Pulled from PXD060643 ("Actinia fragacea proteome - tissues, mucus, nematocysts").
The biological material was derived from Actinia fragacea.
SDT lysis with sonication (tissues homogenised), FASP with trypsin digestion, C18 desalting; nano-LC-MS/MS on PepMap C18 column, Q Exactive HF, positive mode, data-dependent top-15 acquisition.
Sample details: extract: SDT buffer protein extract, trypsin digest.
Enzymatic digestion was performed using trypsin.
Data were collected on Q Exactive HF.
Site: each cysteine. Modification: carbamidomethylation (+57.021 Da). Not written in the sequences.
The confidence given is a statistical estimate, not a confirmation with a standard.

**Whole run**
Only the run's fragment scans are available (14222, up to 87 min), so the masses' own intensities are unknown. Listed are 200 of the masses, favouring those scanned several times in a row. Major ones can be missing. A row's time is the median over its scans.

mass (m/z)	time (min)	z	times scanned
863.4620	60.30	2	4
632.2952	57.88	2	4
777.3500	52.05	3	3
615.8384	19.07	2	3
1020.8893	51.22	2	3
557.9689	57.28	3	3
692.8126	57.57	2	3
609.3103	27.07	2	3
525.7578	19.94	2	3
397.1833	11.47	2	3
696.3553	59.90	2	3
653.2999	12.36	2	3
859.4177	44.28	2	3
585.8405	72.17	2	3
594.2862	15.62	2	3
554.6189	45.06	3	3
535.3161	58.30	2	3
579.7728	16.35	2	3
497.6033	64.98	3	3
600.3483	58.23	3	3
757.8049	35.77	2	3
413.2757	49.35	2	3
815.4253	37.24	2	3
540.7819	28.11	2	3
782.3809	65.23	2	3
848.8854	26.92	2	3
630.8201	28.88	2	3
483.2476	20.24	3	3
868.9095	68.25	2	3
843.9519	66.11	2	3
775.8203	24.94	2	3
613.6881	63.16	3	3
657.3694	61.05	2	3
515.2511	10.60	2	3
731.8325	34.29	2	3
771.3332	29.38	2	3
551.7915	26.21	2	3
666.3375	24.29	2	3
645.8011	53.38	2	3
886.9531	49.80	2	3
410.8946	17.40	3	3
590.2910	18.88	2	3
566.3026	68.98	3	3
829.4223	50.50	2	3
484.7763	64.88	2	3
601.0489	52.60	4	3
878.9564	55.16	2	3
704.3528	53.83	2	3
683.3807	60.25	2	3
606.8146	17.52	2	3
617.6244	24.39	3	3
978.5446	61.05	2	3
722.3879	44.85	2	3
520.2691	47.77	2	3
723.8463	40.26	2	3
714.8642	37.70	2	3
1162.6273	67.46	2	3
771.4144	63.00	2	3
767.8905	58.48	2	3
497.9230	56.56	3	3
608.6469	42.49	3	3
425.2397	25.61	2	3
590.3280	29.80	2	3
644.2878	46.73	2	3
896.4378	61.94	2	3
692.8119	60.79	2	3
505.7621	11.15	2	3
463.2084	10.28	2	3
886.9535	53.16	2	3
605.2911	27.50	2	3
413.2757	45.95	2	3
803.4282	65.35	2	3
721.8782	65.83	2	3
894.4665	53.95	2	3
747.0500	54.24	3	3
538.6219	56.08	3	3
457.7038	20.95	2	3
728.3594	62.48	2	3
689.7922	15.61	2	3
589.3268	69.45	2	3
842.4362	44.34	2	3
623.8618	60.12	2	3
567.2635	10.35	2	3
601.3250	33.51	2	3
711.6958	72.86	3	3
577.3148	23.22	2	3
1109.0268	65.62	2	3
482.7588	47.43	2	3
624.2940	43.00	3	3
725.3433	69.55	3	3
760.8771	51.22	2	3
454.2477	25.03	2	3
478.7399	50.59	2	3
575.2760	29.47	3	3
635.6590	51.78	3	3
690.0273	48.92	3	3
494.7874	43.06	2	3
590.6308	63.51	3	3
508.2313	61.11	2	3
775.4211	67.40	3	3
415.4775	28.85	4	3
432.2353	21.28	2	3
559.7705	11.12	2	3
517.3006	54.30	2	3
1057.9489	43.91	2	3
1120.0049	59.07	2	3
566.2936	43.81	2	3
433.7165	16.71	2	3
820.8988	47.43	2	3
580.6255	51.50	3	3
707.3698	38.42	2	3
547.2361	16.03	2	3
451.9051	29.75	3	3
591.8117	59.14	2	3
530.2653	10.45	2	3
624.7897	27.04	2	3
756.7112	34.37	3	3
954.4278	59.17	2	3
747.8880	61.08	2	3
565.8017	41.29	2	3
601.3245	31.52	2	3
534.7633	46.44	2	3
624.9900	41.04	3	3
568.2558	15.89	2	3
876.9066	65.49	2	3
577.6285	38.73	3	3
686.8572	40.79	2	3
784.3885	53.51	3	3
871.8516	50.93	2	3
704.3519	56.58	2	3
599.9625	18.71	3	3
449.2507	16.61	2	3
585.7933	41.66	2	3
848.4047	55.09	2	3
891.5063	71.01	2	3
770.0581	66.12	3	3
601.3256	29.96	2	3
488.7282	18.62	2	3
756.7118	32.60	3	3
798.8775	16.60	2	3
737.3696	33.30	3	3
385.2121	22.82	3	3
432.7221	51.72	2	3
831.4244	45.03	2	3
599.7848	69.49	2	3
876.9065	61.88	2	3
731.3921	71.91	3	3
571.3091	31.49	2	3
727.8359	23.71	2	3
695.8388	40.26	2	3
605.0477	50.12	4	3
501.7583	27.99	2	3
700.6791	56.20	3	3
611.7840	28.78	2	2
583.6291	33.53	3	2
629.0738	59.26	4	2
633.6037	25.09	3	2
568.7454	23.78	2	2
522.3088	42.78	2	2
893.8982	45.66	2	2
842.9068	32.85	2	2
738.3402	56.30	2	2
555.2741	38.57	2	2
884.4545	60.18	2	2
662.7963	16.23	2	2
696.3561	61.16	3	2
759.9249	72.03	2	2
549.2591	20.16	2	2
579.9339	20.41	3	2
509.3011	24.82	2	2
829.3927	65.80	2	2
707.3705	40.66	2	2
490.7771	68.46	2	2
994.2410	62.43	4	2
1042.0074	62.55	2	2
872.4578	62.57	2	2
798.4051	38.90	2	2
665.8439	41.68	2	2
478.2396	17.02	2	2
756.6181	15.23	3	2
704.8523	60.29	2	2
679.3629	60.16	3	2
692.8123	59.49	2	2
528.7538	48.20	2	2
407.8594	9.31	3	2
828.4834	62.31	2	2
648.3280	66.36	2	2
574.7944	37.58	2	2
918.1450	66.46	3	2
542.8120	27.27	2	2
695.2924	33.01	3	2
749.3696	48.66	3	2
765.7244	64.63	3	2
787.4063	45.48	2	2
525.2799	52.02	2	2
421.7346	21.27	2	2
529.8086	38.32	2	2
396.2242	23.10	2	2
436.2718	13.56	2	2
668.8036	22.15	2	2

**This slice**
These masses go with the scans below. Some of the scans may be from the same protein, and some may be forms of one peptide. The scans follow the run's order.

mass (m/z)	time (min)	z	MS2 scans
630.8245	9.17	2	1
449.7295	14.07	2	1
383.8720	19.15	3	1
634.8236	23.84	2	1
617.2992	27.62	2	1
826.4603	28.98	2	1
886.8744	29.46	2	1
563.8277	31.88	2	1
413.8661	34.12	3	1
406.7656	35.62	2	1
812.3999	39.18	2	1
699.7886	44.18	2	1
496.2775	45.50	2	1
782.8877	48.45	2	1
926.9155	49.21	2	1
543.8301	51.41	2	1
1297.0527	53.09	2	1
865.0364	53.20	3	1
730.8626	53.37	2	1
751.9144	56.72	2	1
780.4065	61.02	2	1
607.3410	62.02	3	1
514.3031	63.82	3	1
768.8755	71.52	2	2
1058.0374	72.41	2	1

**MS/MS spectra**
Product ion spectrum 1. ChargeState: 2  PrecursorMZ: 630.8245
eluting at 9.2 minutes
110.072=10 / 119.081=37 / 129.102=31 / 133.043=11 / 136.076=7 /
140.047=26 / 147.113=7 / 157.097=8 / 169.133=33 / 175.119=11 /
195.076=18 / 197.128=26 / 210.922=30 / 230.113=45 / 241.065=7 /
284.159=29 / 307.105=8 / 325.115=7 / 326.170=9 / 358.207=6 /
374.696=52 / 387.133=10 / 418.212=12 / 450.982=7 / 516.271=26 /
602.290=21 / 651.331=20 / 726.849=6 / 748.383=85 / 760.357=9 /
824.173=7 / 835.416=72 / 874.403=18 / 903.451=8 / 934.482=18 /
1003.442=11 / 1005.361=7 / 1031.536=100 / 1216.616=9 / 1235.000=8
Labelled peaks: 110.072 (immonium H), 169.133 (int(PV-CO)), 175.119 (y1), 197.128 (int(PV)), 230.113 (b2), 284.159 (int(PVS)), 326.170 (y6^2), 374.696 (y7^2), 418.212 (y8^2), 516.271 (y10^2), 651.331 (y6), 748.383 (y7), 835.416 (y8), 934.482 (y9), 1031.536 (y10)
Top candidate: TQPVSPPGGHQR
Certainty: high
Source protein: Sorbin and SH3 domain-containing protein 1 homolog isoform X1 (LOC116305057, A0A6P8IXZ5, Actinia tenebrosa)

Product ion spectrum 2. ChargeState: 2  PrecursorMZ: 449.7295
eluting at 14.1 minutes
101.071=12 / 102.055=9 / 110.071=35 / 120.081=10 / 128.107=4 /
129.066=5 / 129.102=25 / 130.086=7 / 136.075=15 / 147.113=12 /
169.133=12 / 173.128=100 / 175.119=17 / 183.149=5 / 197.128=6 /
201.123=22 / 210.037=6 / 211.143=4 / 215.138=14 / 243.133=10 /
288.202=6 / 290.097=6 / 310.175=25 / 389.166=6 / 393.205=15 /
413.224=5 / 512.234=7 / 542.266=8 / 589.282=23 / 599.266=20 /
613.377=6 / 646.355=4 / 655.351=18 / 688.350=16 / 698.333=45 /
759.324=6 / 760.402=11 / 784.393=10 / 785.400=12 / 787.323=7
Labelled peaks: 129.102 (y1-H2O), 130.086 (y1-NH3), 136.075 (immonium Y), 147.113 (y1), 173.128 (a2), 201.123 (b2), 290.097 (int(SSD)), 310.175 (y2), 389.166 (int(VSSD)), 512.234 (y4), 589.282 (b6), 599.266 (y5), 698.333 (y6)
Top candidate: TVVSSDYK
Certainty: high
Source protein: von Willebrand factor A domain-containing protein 7-like (LOC116305892, A0A6P8IX66, Actinia tenebrosa)
Likely also present: IEIETHR (2+), giving 175.119 (y1), 243.133 (b2), 413.224 (y3), 542.266 (y4), 655.351 (y5), 784.393 (y6)

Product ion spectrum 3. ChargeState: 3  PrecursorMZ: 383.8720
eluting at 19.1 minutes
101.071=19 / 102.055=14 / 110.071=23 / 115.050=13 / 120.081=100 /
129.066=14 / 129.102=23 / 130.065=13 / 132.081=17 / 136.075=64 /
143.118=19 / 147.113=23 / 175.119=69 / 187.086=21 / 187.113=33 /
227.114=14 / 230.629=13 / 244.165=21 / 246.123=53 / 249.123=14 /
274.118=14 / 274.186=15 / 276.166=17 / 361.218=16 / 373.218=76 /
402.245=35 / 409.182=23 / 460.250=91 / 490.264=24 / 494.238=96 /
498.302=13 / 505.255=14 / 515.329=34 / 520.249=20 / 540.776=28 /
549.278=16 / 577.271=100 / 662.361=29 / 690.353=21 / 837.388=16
Labelled peaks: 102.055 (immonium E), 120.081 (immonium F), 175.119 (y1), 187.113 (y3^2), 227.114 (b2-NH3), 230.629 (y4^2), 276.166 (y2), 373.218 (y3), 460.250 (y4), 520.249 (b4), 549.278 (a5), 577.271 (b5), 662.361 (a6), 690.353 (b6)
Top candidate: SRFEGISPTR
Certainty: high
Source protein: Lamin-A-like isoform X2 (LOC116306100, A0A6P8IXY5, Actinia tenebrosa)

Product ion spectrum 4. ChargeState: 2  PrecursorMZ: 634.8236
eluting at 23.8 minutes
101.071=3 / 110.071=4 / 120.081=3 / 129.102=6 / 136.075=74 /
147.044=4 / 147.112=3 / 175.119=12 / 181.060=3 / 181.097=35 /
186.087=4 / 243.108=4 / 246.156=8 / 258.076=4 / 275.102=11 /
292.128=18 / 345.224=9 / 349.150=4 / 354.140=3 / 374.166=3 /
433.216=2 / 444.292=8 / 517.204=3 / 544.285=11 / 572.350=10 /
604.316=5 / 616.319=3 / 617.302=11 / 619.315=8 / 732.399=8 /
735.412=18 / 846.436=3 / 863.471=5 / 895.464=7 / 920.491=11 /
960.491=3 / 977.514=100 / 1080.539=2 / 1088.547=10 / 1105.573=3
Labelled peaks: 101.071 (immonium Q), 136.075 (immonium Y), 175.119 (y1), 186.087 (int(QG)), 243.108 (int(QGG)), 246.156 (y2), 275.102 (b2-NH3), 292.128 (b2), 345.224 (y3), 349.150 (b3), 444.292 (y4), 517.204 (b5-NH3), 572.350 (y5), 735.412 (y6), 863.471 (y7), 920.491 (y8), 960.491 (y9-NH3), 977.514 (y9), 1088.547 (y10-NH3), 1105.573 (y10)
Top candidate: YQGGQYQVVAR
Certainty: high
Source protein: Hemicentin-2-like (LOC116307268, A0A6P8J0D6, Actinia tenebrosa)

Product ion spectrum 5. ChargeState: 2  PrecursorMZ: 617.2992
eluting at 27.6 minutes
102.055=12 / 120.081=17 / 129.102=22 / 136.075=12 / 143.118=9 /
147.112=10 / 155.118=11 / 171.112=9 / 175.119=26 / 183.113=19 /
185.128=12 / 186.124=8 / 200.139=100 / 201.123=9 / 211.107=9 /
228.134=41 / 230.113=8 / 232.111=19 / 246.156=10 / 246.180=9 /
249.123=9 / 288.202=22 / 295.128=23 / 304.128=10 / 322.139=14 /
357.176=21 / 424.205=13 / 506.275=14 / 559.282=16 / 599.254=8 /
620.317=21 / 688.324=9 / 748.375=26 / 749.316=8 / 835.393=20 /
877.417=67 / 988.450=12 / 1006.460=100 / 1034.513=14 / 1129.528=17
Labelled peaks: 102.055 (immonium E), 175.119 (y1), 200.139 (a2), 211.107 (b2-NH3), 228.134 (b2), 288.202 (y2), 357.176 (b3), 506.275 (y4), 620.317 (y5), 748.375 (y6), 877.417 (y7), 988.450 (y8-H2O), 1006.460 (y8)
Top candidate: NLEEQNSMLR
Certainty: high
Source protein: Lamin-A-like isoform X2 (LOC116306100, A0A6P8IXY5, Actinia tenebrosa)

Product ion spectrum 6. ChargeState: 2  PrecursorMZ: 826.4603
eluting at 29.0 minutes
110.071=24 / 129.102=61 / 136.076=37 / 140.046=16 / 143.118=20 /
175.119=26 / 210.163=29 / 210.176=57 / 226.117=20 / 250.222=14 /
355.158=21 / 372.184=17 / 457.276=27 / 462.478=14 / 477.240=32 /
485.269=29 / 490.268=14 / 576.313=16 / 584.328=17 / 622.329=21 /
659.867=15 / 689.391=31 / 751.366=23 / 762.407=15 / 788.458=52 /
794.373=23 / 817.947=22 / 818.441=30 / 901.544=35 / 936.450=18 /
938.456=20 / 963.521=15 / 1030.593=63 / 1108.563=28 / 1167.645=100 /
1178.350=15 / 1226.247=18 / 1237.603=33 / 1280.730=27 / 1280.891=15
Labelled peaks: 110.071 (immonium H), 175.119 (y1), 226.117 (b2-NH3), 355.158 (b3-NH3), 372.184 (b3), 457.276 (a4), 477.240 (y5), 485.269 (b4), 576.313 (y6), 584.328 (y11^2), 622.329 (b5), 689.391 (y7), 751.366 (b6), 762.407 (y14^2), 788.458 (y8), 817.947 (parent-NH3^2), 901.544 (y9), 963.521 (b8), 1030.593 (y10), 1167.645 (y11), 1280.730 (y12)
Top candidate: KNEIHEIVLVGGSTR
Certainty: high
Source protein: Endoplasmic reticulum chaperone BIP (LOC116298213, A0A6P8IAZ2, Actinia tenebrosa)

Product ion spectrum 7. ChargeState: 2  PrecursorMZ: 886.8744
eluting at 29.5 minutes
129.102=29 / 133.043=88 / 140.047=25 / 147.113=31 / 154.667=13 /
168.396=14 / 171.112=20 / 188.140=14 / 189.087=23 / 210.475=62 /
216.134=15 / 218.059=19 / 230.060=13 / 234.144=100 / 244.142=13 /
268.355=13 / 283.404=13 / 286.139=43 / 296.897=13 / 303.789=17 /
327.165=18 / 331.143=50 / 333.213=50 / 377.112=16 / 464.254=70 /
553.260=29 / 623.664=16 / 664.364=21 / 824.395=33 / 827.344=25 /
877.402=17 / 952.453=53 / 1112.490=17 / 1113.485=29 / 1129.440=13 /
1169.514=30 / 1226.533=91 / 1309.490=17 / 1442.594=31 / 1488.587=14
Labelled peaks: 129.102 (y1-H2O), 133.043 (immonium C(cam)), 147.113 (y1), 171.112 (b2), 216.134 (y2-H2O), 218.059 (int(GC)), 234.144 (y2), 331.143 (b3), 333.213 (y3), 377.112 (int(CSE)), 464.254 (y4), 664.364 (y6), 824.395 (y7), 952.453 (y9), 1112.490 (y10), 1169.514 (y11), 1226.533 (y12), 1309.490 (b13), 1442.594 (y14)
Top candidate: LGCSEGGCGACTVMVSK
Certainty: high
Source protein: xanthine dehydrogenase (LOC116308284, A0A6P8J3E6, Actinia tenebrosa)

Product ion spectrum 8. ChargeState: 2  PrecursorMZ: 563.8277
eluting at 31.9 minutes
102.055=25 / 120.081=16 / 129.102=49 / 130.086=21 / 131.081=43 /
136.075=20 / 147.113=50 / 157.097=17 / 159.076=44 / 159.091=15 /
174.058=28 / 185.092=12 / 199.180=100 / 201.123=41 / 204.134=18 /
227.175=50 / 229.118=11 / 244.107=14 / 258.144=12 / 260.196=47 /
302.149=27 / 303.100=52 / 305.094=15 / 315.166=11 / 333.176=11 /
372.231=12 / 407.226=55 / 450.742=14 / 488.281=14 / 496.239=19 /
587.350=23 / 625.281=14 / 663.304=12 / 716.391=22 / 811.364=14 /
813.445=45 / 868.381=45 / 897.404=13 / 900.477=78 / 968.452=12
Labelled peaks: 102.055 (immonium E), 129.102 (y1-H2O), 130.086 (y1-NH3), 147.113 (y1), 157.097 (int(SP-CO)), 185.092 (int(SP)), 199.180 (a2), 201.123 (int(IS)), 227.175 (b2), 229.118 (int(EV)), 260.196 (y2), 407.226 (y7^2), 450.742 (y8^2), 488.281 (y4), 587.350 (y5), 716.391 (y6), 813.445 (y7), 900.477 (y8)
Top candidate: IISPEVNNIK
Certainty: high
Source protein: Deleted in malignant brain tumors 1 protein-like isoform X1 (LOC116287703, A0A6P8H1H4, Actinia tenebrosa)
Likely also present: SAVGWEYEGK (2+), giving 159.076 (b2), 204.134 (y2), 258.144 (b3), 315.166 (b4), 333.176 (y3), 496.239 (y4), 625.281 (y5), 811.364 (y6), 868.381 (y7)

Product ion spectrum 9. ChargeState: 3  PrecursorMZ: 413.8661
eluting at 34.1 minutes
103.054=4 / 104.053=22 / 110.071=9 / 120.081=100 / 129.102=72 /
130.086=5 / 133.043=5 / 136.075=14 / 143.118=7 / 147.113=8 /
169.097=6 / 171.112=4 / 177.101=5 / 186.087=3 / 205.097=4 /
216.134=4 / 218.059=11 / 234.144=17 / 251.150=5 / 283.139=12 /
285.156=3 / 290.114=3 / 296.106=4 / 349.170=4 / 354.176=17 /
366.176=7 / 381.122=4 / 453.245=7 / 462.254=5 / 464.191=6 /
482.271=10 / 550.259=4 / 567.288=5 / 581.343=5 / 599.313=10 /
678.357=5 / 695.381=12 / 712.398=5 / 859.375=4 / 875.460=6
Labelled peaks: 110.071 (immonium H), 120.081 (immonium F), 129.102 (y1-H2O), 130.086 (y1-NH3), 133.043 (immonium C(cam)), 136.075 (immonium Y), 147.113 (y1), 177.101 (a2), 205.097 (b2), 216.134 (y2-H2O), 218.059 (int(GC)), 234.144 (y2), 251.150 (int(IH)), 349.170 (y3), 366.176 (int(HID)), 381.122 (int(GCY)), 462.254 (y4), 599.313 (y5), 712.398 (y6), 875.460 (y7)
Top candidate: FGCYIHIDSK
Certainty: high
Source protein: Uncharacterized protein LOC116293623 (LOC116293623, A0A6P8HWA9, Actinia tenebrosa)

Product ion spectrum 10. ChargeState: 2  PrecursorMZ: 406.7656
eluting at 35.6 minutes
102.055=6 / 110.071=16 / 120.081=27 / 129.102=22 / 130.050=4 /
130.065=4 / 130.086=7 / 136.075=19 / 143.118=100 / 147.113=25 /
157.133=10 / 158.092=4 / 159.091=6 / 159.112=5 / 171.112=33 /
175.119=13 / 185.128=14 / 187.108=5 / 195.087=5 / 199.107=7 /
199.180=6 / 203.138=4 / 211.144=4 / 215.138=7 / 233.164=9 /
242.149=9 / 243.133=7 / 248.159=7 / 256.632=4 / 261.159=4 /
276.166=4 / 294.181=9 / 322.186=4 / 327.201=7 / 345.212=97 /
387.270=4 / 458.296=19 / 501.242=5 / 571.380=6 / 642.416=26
Labelled peaks: 129.102 (y1-H2O), 130.086 (y1-NH3), 143.118 (a2), 147.113 (y1), 157.133 (int(IA-CO)), 171.112 (b2), 185.128 (int(IA)), 199.107 (int(PT)), 211.144 (int(IP)), 242.149 (b3), 248.159 (y2), 327.201 (y3-H2O), 345.212 (y3), 458.296 (y4), 571.380 (y5), 642.416 (y6)
Top candidate: GIAIIPTK
Certainty: high
Source protein: a variant or close relative of xanthine dehydrogenase (LOC116308284, A0A6P8J3E6, Actinia tenebrosa)

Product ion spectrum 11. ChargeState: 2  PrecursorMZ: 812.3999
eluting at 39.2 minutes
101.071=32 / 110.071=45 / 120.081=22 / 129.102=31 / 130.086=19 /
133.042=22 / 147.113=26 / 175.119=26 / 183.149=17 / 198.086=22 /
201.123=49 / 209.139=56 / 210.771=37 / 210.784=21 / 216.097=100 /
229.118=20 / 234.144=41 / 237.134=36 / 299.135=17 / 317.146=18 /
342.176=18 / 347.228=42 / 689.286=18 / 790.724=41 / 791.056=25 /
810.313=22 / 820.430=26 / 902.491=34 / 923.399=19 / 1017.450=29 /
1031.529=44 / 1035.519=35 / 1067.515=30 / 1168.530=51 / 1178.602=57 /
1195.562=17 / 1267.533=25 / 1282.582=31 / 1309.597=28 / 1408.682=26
Labelled peaks: 101.071 (immonium Q), 120.081 (immonium F), 129.102 (y1-H2O), 130.086 (y1-NH3), 147.113 (y1), 198.086 (b2-H2O), 216.097 (b2), 234.144 (y2), 299.135 (b3-H2O), 317.146 (b3), 347.228 (y3), 902.491 (y8), 1031.529 (y9), 1178.602 (y10), 1408.682 (y12)
Top candidate: TNTEFEEQNAILSK
Certainty: fairly high
Source protein: High mobility group protein 20A-like isoform X1 (LOC116308220, A0A6P8J391, Actinia tenebrosa)

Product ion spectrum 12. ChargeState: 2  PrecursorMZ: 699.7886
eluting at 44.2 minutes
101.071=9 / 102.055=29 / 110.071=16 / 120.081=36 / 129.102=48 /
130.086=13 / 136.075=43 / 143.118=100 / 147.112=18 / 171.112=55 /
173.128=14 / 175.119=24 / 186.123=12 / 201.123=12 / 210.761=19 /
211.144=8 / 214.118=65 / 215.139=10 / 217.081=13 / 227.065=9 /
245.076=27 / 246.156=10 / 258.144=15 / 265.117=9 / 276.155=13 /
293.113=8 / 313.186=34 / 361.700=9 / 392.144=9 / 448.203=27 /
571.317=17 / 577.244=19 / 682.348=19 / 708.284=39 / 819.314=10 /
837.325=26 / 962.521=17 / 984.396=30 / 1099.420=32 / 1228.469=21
Labelled peaks: 102.055 (immonium E), 120.081 (immonium F), 129.102 (y1-H2O), 130.086 (y1-NH3), 143.118 (a2), 147.112 (y1), 171.112 (b2), 217.081 (int(ED-CO)), 227.065 (int(ED-H2O)), 245.076 (int(ED)), 258.144 (y2-H2O), 276.155 (y2), 392.144 (int(EDF)), 448.203 (y4), 577.244 (y5), 708.284 (y6), 819.314 (y7-H2O), 837.325 (y7), 984.396 (y8), 1099.420 (y9), 1228.469 (y10)
Top candidate: GLEDFEMEGDEK
Certainty: high
Source protein: Tropomyosin-2-like (LOC116301538, A0A6P8IIC1, Actinia tenebrosa)

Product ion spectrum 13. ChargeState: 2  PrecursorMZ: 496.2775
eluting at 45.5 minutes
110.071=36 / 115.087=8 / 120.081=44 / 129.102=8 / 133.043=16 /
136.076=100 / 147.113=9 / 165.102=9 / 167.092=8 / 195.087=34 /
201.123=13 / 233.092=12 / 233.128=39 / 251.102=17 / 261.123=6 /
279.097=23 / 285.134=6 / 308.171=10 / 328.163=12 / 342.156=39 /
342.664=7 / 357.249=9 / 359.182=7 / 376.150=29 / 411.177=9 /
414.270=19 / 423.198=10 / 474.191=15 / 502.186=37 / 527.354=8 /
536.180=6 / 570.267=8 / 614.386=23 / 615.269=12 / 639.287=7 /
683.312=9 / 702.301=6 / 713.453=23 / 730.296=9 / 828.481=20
Labelled peaks: 129.102 (y1-H2O), 136.076 (immonium Y), 147.113 (y1), 251.102 (a2), 279.097 (b2), 357.249 (y3), 414.270 (y4), 527.354 (y5), 614.386 (y6), 713.453 (y7), 828.481 (y8)
Top candidate: YDVSLGPLK
Certainty: high
Source protein: ZP domain-containing protein-like (LOC116286478, A0A6P8H0E9, Actinia tenebrosa)

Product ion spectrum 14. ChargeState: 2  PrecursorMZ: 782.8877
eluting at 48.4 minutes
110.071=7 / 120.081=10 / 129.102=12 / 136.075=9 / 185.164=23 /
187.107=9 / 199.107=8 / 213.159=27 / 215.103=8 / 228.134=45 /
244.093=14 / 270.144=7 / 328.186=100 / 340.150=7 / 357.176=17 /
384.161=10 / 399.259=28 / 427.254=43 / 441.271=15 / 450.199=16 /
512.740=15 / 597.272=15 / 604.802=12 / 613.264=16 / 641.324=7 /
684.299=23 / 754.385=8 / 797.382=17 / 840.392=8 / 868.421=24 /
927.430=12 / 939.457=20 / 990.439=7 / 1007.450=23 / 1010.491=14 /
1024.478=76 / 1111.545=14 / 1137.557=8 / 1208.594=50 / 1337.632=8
Labelled peaks: 129.102 (y1-H2O), 136.075 (immonium Y), 228.134 (b2), 270.144 (int(PTA)), 340.150 (b3-NH3), 357.176 (b3), 450.199 (y4), 604.802 (y12^2), 613.264 (y5), 684.299 (y6), 797.382 (y7), 868.421 (y8), 939.457 (y9), 1010.491 (y10), 1111.545 (y11), 1208.594 (y12), 1337.632 (y13)
Top candidate: INEPTAAALAYGMDK
Certainty: low
Close rivals: INEPTAAAIAYGMDK (low)
I/L variants: identical fragment masses.
Source protein: Endoplasmic reticulum chaperone BIP (LOC116298213, A0A6P8IAZ2, Actinia tenebrosa)

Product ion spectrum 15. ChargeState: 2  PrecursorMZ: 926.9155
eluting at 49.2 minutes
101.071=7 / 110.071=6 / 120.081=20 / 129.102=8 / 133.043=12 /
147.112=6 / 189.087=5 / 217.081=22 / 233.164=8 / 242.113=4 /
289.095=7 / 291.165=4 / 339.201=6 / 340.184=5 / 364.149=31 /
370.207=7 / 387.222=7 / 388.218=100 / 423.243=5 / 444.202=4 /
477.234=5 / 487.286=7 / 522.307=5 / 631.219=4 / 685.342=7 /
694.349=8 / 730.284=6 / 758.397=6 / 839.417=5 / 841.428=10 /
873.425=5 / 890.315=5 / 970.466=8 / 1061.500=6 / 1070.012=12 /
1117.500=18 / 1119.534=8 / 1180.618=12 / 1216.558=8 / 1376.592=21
Labelled peaks: 120.081 (immonium F), 129.102 (y1-H2O), 133.043 (immonium C(cam)), 147.112 (y1), 189.087 (a2), 217.081 (b2), 242.113 (int(PGS)), 291.165 (y3), 364.149 (b3), 370.207 (y4-H2O), 388.218 (y4), 477.234 (b4), 487.286 (y5), 758.397 (y8), 873.425 (y9), 1117.500 (y11), 1216.558 (y12), 1376.592 (y13)
Top candidate: SEFICVDEDAEAVPGSK
Certainty: high
Source protein: Short-chain collagen C4-like (LOC116304598, A0A6P8ISP9, Actinia tenebrosa)

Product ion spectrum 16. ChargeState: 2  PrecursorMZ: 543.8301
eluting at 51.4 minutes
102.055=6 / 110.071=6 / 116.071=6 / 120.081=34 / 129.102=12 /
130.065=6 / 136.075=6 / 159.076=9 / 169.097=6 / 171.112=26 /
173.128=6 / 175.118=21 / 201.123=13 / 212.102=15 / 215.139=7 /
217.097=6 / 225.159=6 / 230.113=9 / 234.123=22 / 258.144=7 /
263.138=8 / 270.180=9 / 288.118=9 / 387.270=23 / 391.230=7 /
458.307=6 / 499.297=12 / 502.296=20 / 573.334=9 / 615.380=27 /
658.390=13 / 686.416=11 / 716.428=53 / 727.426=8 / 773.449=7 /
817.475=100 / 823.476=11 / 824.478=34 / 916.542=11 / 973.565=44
Labelled peaks: 171.112 (b2), 173.128 (int(VT-CO)), 175.118 (y1), 201.123 (int(VT)), 215.139 (int(TL)), 258.144 (int(GVT)), 270.180 (b3), 387.270 (y3), 502.296 (y4), 615.380 (y5), 716.428 (y6), 817.475 (y7), 916.542 (y8), 973.565 (y9)
Top candidate: LGVTTLDIVR
Certainty: high
Source protein: Malate dehydrogenase (LOC116287870, A0A6P8H4G2, Actinia tenebrosa)

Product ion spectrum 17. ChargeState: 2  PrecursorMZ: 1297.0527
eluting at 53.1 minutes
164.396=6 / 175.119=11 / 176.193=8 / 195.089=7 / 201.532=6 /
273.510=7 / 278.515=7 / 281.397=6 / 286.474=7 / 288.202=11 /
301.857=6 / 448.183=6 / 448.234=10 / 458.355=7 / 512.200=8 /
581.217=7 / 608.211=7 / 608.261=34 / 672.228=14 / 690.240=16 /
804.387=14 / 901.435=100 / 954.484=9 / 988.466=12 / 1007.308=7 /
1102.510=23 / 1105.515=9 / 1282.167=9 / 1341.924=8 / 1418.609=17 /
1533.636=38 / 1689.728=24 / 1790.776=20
Labelled peaks: 175.119 (y1), 288.202 (y2), 448.234 (y3), 512.200 (b5-H2O), 608.261 (y4), 672.228 (b6-H2O), 690.240 (b6), 804.387 (y6), 901.435 (y7), 988.466 (y8), 1102.510 (y9), 1418.609 (y12), 1533.636 (y13), 1689.728 (y15), 1790.776 (y16)
Top candidate: ELDDGCITGVDSNDNSPPVCCLR
Certainty: high
Source protein: Uncharacterized protein LOC116293623 (LOC116293623, A0A6P8HWA9, Actinia tenebrosa)

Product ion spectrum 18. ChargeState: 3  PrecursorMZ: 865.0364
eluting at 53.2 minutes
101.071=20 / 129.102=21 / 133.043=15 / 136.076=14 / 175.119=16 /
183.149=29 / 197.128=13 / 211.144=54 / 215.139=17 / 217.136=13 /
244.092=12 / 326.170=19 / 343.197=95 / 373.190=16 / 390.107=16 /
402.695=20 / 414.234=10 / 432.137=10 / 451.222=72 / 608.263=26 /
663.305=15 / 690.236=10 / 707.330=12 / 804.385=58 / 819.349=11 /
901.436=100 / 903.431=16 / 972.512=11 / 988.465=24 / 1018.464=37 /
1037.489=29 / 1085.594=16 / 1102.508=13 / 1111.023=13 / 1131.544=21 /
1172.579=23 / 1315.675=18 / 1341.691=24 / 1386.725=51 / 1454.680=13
The same neutral mass as scan 17, in a different charge state and at about the same time. The peaks in common include scan 17's b6, y1, y4, y6, y7, y8 and y9.
Labelled peaks: 133.043 (immonium C(cam)), 175.119 (y1), 215.139 (a2), 402.695 (y6^2), 432.137 (int(DSND)), 451.222 (y7^2), 608.263 (y4), 690.236 (b6), 707.330 (y5), 804.385 (y6), 901.436 (y7), 988.465 (y8), 1102.508 (y9)
Top candidate: ELDDGCITGVDSNDNSPPVCCLR
Certainty: fairly high
Source protein: Uncharacterized protein LOC116293623 (LOC116293623, A0A6P8HWA9, Actinia tenebrosa)

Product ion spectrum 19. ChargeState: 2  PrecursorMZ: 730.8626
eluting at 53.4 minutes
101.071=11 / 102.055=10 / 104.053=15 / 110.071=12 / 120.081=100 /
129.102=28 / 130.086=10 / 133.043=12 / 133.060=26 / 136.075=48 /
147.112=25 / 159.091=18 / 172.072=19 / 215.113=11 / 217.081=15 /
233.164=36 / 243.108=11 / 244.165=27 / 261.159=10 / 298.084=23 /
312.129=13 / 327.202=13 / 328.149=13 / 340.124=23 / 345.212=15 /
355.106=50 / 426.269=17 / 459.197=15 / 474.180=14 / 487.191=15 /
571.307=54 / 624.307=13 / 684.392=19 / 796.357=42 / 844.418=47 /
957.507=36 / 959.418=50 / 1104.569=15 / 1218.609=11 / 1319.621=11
Labelled peaks: 102.055 (immonium E), 120.081 (immonium F), 129.102 (y1-H2O), 130.086 (y1-NH3), 133.043 (immonium C(cam)), 147.112 (y1), 172.072 (b3), 215.113 (a4), 233.164 (int(FL-CO)), 243.108 (b4), 244.165 (y2), 261.159 (int(FL)), 327.202 (y3-H2O), 328.149 (int(PET)), 340.124 (b5-NH3), 345.212 (y3), 487.191 (b6-NH3), 571.307 (y5), 684.392 (y6), 844.418 (y7), 957.507 (y8), 1104.569 (y9), 1218.609 (y10)
Top candidate: GGGANFLCLPETPK
Certainty: high
Source protein: Short-chain collagen C4-like (LOC116304598, A0A6P8ISP9, Actinia tenebrosa)

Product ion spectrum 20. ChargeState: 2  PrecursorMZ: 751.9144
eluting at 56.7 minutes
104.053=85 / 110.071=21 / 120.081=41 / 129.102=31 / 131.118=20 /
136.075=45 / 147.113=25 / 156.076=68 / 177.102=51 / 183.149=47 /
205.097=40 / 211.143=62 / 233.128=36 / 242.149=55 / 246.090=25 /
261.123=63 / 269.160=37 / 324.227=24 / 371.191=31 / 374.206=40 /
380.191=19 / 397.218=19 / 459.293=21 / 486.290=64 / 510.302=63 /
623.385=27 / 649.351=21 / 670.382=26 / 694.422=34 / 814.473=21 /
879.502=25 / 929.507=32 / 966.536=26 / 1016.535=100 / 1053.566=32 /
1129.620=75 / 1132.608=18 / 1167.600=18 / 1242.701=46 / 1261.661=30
Labelled peaks: 129.102 (y1-H2O), 136.075 (immonium Y), 147.113 (y1), 233.128 (a2), 261.123 (b2), 324.227 (int(PLL)), 374.206 (b3), 459.293 (y4), 670.382 (y12^2), 814.473 (y7), 929.507 (y8), 1016.535 (y9), 1129.620 (y10), 1242.701 (y11)
Top candidate: YPLLSDLNQQIAK
Certainty: high
Source protein: thioredoxin-dependent peroxiredoxin (LOC116302337, A0A6P8IL11, Actinia tenebrosa)

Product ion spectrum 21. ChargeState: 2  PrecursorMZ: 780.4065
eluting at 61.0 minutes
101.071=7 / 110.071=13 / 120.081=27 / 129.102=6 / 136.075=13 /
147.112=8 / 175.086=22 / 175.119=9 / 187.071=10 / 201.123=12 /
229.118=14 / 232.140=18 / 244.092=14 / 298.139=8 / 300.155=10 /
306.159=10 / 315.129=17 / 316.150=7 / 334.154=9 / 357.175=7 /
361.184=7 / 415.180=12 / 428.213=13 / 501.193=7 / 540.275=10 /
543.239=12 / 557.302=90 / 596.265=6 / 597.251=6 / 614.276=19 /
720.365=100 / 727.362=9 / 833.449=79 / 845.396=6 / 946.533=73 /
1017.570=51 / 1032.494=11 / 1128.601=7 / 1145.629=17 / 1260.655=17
Labelled peaks: 101.071 (immonium Q), 136.075 (immonium Y), 175.119 (y1), 187.071 (b2), 201.123 (int(DI-CO)), 229.118 (int(DI)), 232.140 (y2), 244.092 (int(DQ)), 300.155 (b3), 315.129 (int(DQA)), 357.175 (int(IDQ)), 361.184 (y3), 415.180 (b4), 428.213 (int(IDQA)), 540.275 (y5-NH3), 543.239 (b5), 557.302 (y5), 596.265 (b6-H2O), 597.251 (b6-NH3), 614.276 (b6), 720.365 (y6), 727.362 (b7), 833.449 (y7), 946.533 (y8), 1017.570 (y9), 1128.601 (y10-NH3), 1145.629 (y10), 1260.655 (y11)
Top candidate: ADIDQALLYPVEGR
Certainty: high
Source protein: Short-chain collagen C4-like (LOC116304598, A0A6P8ISP9, Actinia tenebrosa)

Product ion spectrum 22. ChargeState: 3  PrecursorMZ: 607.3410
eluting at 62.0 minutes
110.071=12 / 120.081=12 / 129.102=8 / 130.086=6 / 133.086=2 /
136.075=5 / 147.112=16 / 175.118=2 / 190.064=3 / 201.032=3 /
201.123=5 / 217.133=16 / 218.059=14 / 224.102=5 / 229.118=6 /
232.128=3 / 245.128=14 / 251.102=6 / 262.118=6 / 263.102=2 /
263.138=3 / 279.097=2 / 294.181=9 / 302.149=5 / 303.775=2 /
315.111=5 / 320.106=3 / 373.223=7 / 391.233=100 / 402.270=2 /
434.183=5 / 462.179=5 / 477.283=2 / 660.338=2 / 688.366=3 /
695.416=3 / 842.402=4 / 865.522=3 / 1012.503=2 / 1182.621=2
Labelled peaks: 110.071 (immonium H), 129.102 (y1-H2O), 130.086 (y1-NH3), 136.075 (immonium Y), 147.112 (y1), 251.102 (a2), 279.097 (b2), 402.270 (y4), 660.338 (b12^2), 695.416 (y7), 842.402 (b7), 865.522 (y9), 1012.503 (b9), 1182.621 (b11)
Top candidate: DYIHVVDLGLGHVAALK
Certainty: high
Source protein: UDP-glucose 4-epimerase (LOC116288782, A0A6P8H534, Actinia tenebrosa)

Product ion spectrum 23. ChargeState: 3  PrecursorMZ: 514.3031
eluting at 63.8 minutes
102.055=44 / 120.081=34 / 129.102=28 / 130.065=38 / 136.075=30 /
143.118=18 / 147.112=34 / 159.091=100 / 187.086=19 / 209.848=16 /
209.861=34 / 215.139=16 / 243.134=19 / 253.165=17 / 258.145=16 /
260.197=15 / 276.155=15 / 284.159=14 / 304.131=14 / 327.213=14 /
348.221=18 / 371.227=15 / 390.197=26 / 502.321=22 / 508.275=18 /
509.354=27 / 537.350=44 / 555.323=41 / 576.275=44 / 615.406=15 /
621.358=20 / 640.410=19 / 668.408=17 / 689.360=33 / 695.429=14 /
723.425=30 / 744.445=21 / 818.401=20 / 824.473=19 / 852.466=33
Labelled peaks: 102.055 (immonium E), 129.102 (y1-H2O), 147.112 (y1), 253.165 (b2-NH3), 260.197 (y2), 371.227 (y3-H2O), 502.321 (y4), 555.323 (b5), 615.406 (y5), 640.410 (a6), 668.408 (b6), 744.445 (y6)
Top candidate: IRPSTLEELLELK
Certainty: high
Source protein: xanthine dehydrogenase (LOC116308284, A0A6P8J3E6, Actinia tenebrosa)

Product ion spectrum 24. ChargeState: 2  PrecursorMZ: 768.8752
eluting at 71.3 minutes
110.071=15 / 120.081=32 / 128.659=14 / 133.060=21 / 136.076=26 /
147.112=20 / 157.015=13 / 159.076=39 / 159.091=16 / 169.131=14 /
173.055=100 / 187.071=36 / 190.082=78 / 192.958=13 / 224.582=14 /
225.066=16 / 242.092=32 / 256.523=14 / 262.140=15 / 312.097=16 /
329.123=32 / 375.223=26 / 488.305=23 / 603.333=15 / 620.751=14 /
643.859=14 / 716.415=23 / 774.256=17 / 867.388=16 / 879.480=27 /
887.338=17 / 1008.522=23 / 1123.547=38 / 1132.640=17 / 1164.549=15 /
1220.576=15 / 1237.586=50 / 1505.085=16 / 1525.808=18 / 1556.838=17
Labelled peaks: 136.076 (immonium Y), 147.112 (y1), 159.076 (a2), 187.071 (b2), 262.140 (y2), 375.223 (y3), 488.305 (y4), 603.333 (y5), 716.415 (y6), 879.480 (y7), 1008.522 (y8), 1123.547 (y9), 1220.576 (y10-NH3), 1237.586 (y10)
Top candidate: DALNDEYLDLLDK
Certainty: high
Source protein: Coiled-coil domain-containing protein 93 (LOC116296497, A0A6P8I5W7, Actinia tenebrosa)

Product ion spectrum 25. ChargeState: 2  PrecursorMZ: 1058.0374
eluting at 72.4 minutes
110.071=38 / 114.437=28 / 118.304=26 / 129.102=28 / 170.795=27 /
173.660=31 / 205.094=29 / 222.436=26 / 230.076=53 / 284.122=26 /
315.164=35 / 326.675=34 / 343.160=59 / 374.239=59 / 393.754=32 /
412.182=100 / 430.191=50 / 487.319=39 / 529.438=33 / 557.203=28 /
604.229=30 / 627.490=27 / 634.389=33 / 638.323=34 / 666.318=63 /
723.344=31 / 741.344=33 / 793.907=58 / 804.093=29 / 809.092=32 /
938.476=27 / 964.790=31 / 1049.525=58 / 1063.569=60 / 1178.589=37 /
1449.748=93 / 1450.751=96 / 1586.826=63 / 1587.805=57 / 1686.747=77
Labelled peaks: 110.071 (immonium H), 129.102 (y1-H2O), 230.076 (b2), 315.164 (a3), 343.160 (b3), 374.239 (y3), 412.182 (b4-H2O), 430.191 (b4), 487.319 (y4), 634.389 (y5), 638.323 (a6), 666.318 (b6), 723.344 (b7), 741.344 (b14^2), 793.907 (y14^2), 1049.525 (parent-NH3^2), 1063.569 (y9), 1178.589 (y10), 1449.748 (y13), 1450.751 (y13 isotope), 1586.826 (y14)
Top candidate: NDLSVHGTLDSVDQFLNLK
Certainty: high
Source protein: U6 snRNA-associated Sm-like protein LSm2 (LOC116289196, A0A6P8H6B6, Actinia tenebrosa)

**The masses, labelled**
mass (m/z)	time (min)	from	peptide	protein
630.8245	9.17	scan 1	TQPVSPPGGHQR	Sorbin and SH3 domain-containing protein 1 homolog isoform X1 (A0A6P8IXZ5)
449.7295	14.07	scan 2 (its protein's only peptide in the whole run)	TVVSSDYK	von Willebrand factor A domain-containing protein 7-like (A0A6P8IX66) (rests on one peptide)
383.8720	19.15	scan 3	SRFEGISPTR	Lamin-A-like isoform X2 (A0A6P8IXY5)
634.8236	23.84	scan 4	YQGGQYQVVAR	Hemicentin-2-like (A0A6P8J0D6)
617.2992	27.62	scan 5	NLEEQNSMLR	Lamin-A-like isoform X2 (A0A6P8IXY5)
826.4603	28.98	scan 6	KNEIHEIVLVGGSTR	Endoplasmic reticulum chaperone BIP (A0A6P8IAZ2)
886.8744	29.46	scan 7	LGCSEGGCGACTVMVSK	xanthine dehydrogenase (A0A6P8J3E6)
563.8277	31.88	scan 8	IISPEVNNIK	Deleted in malignant brain tumors 1 protein-like isoform X1 (A0A6P8H1H4)
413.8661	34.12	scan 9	FGCYIHIDSK	Uncharacterized protein LOC116293623 (A0A6P8HWA9)
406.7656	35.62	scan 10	GIAIIPTK	a variant or close relative of xanthine dehydrogenase (A0A6P8J3E6)
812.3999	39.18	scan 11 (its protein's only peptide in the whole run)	TNTEFEEQNAILSK	High mobility group protein 20A-like isoform X1 (A0A6P8J391) (rests on one peptide)
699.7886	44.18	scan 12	GLEDFEMEGDEK	Tropomyosin-2-like (A0A6P8IIC1)
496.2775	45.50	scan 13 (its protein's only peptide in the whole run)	YDVSLGPLK	ZP domain-containing protein-like (A0A6P8H0E9) (rests on one peptide)
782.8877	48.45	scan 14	INEPTAAALAYGMDK (I or L uncertain)	Endoplasmic reticulum chaperone BIP (A0A6P8IAZ2)
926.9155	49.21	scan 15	SEFICVDEDAEAVPGSK	Short-chain collagen C4-like (A0A6P8ISP9)
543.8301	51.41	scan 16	LGVTTLDIVR	Malate dehydrogenase (A0A6P8H4G2)
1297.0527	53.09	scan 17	ELDDGCITGVDSNDNSPPVCCLR	Uncharacterized protein LOC116293623 (A0A6P8HWA9)
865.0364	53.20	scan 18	ELDDGCITGVDSNDNSPPVCCLR	Uncharacterized protein LOC116293623 (A0A6P8HWA9)
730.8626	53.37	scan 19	GGGANFLCLPETPK	Short-chain collagen C4-like (A0A6P8ISP9)
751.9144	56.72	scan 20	YPLLSDLNQQIAK	thioredoxin-dependent peroxiredoxin (A0A6P8IL11)
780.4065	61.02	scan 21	ADIDQALLYPVEGR	Short-chain collagen C4-like (A0A6P8ISP9)
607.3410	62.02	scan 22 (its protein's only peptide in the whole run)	DYIHVVDLGLGHVAALK	UDP-glucose 4-epimerase (A0A6P8H534) (rests on one peptide)
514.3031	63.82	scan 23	IRPSTLEELLELK	xanthine dehydrogenase (A0A6P8J3E6)
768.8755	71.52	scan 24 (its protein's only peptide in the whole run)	DALNDEYLDLLDK	Coiled-coil domain-containing protein 93 (A0A6P8I5W7) (rests on one peptide)
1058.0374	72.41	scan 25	NDLSVHGTLDSVDQFLNLK	U6 snRNA-associated Sm-like protein LSm2 (A0A6P8H6B6)

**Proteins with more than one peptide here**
- Scans 3 and 5: 2 peptides of Lamin-A-like isoform X2 (LOC116306100, A0A6P8IXY5, Actinia tenebrosa). These scans cover residues 21-30 and 56-65 of its 573 residues.
- Scans 6 and 14: 2 peptides of Endoplasmic reticulum chaperone BIP (LOC116298213, A0A6P8IAZ2, Actinia tenebrosa). These scans cover residues 206-220 and 360-374 of its 669 residues.
- Scans 7, 10 and 23: 3 peptides of xanthine dehydrogenase (LOC116308284, A0A6P8J3E6, Actinia tenebrosa) or of its close relatives.
- Scans 9, 17 and 18: 2 peptides of Uncharacterized protein LOC116293623 (LOC116293623, A0A6P8HWA9, Actinia tenebrosa). These scans cover residues 118-127 and 174-196 of its 223 residues.
- Scans 15, 19 and 21: 3 peptides of Short-chain collagen C4-like (LOC116304598, A0A6P8ISP9, Actinia tenebrosa). These scans cover residues 129-142 and 223-253 of its 275 residues.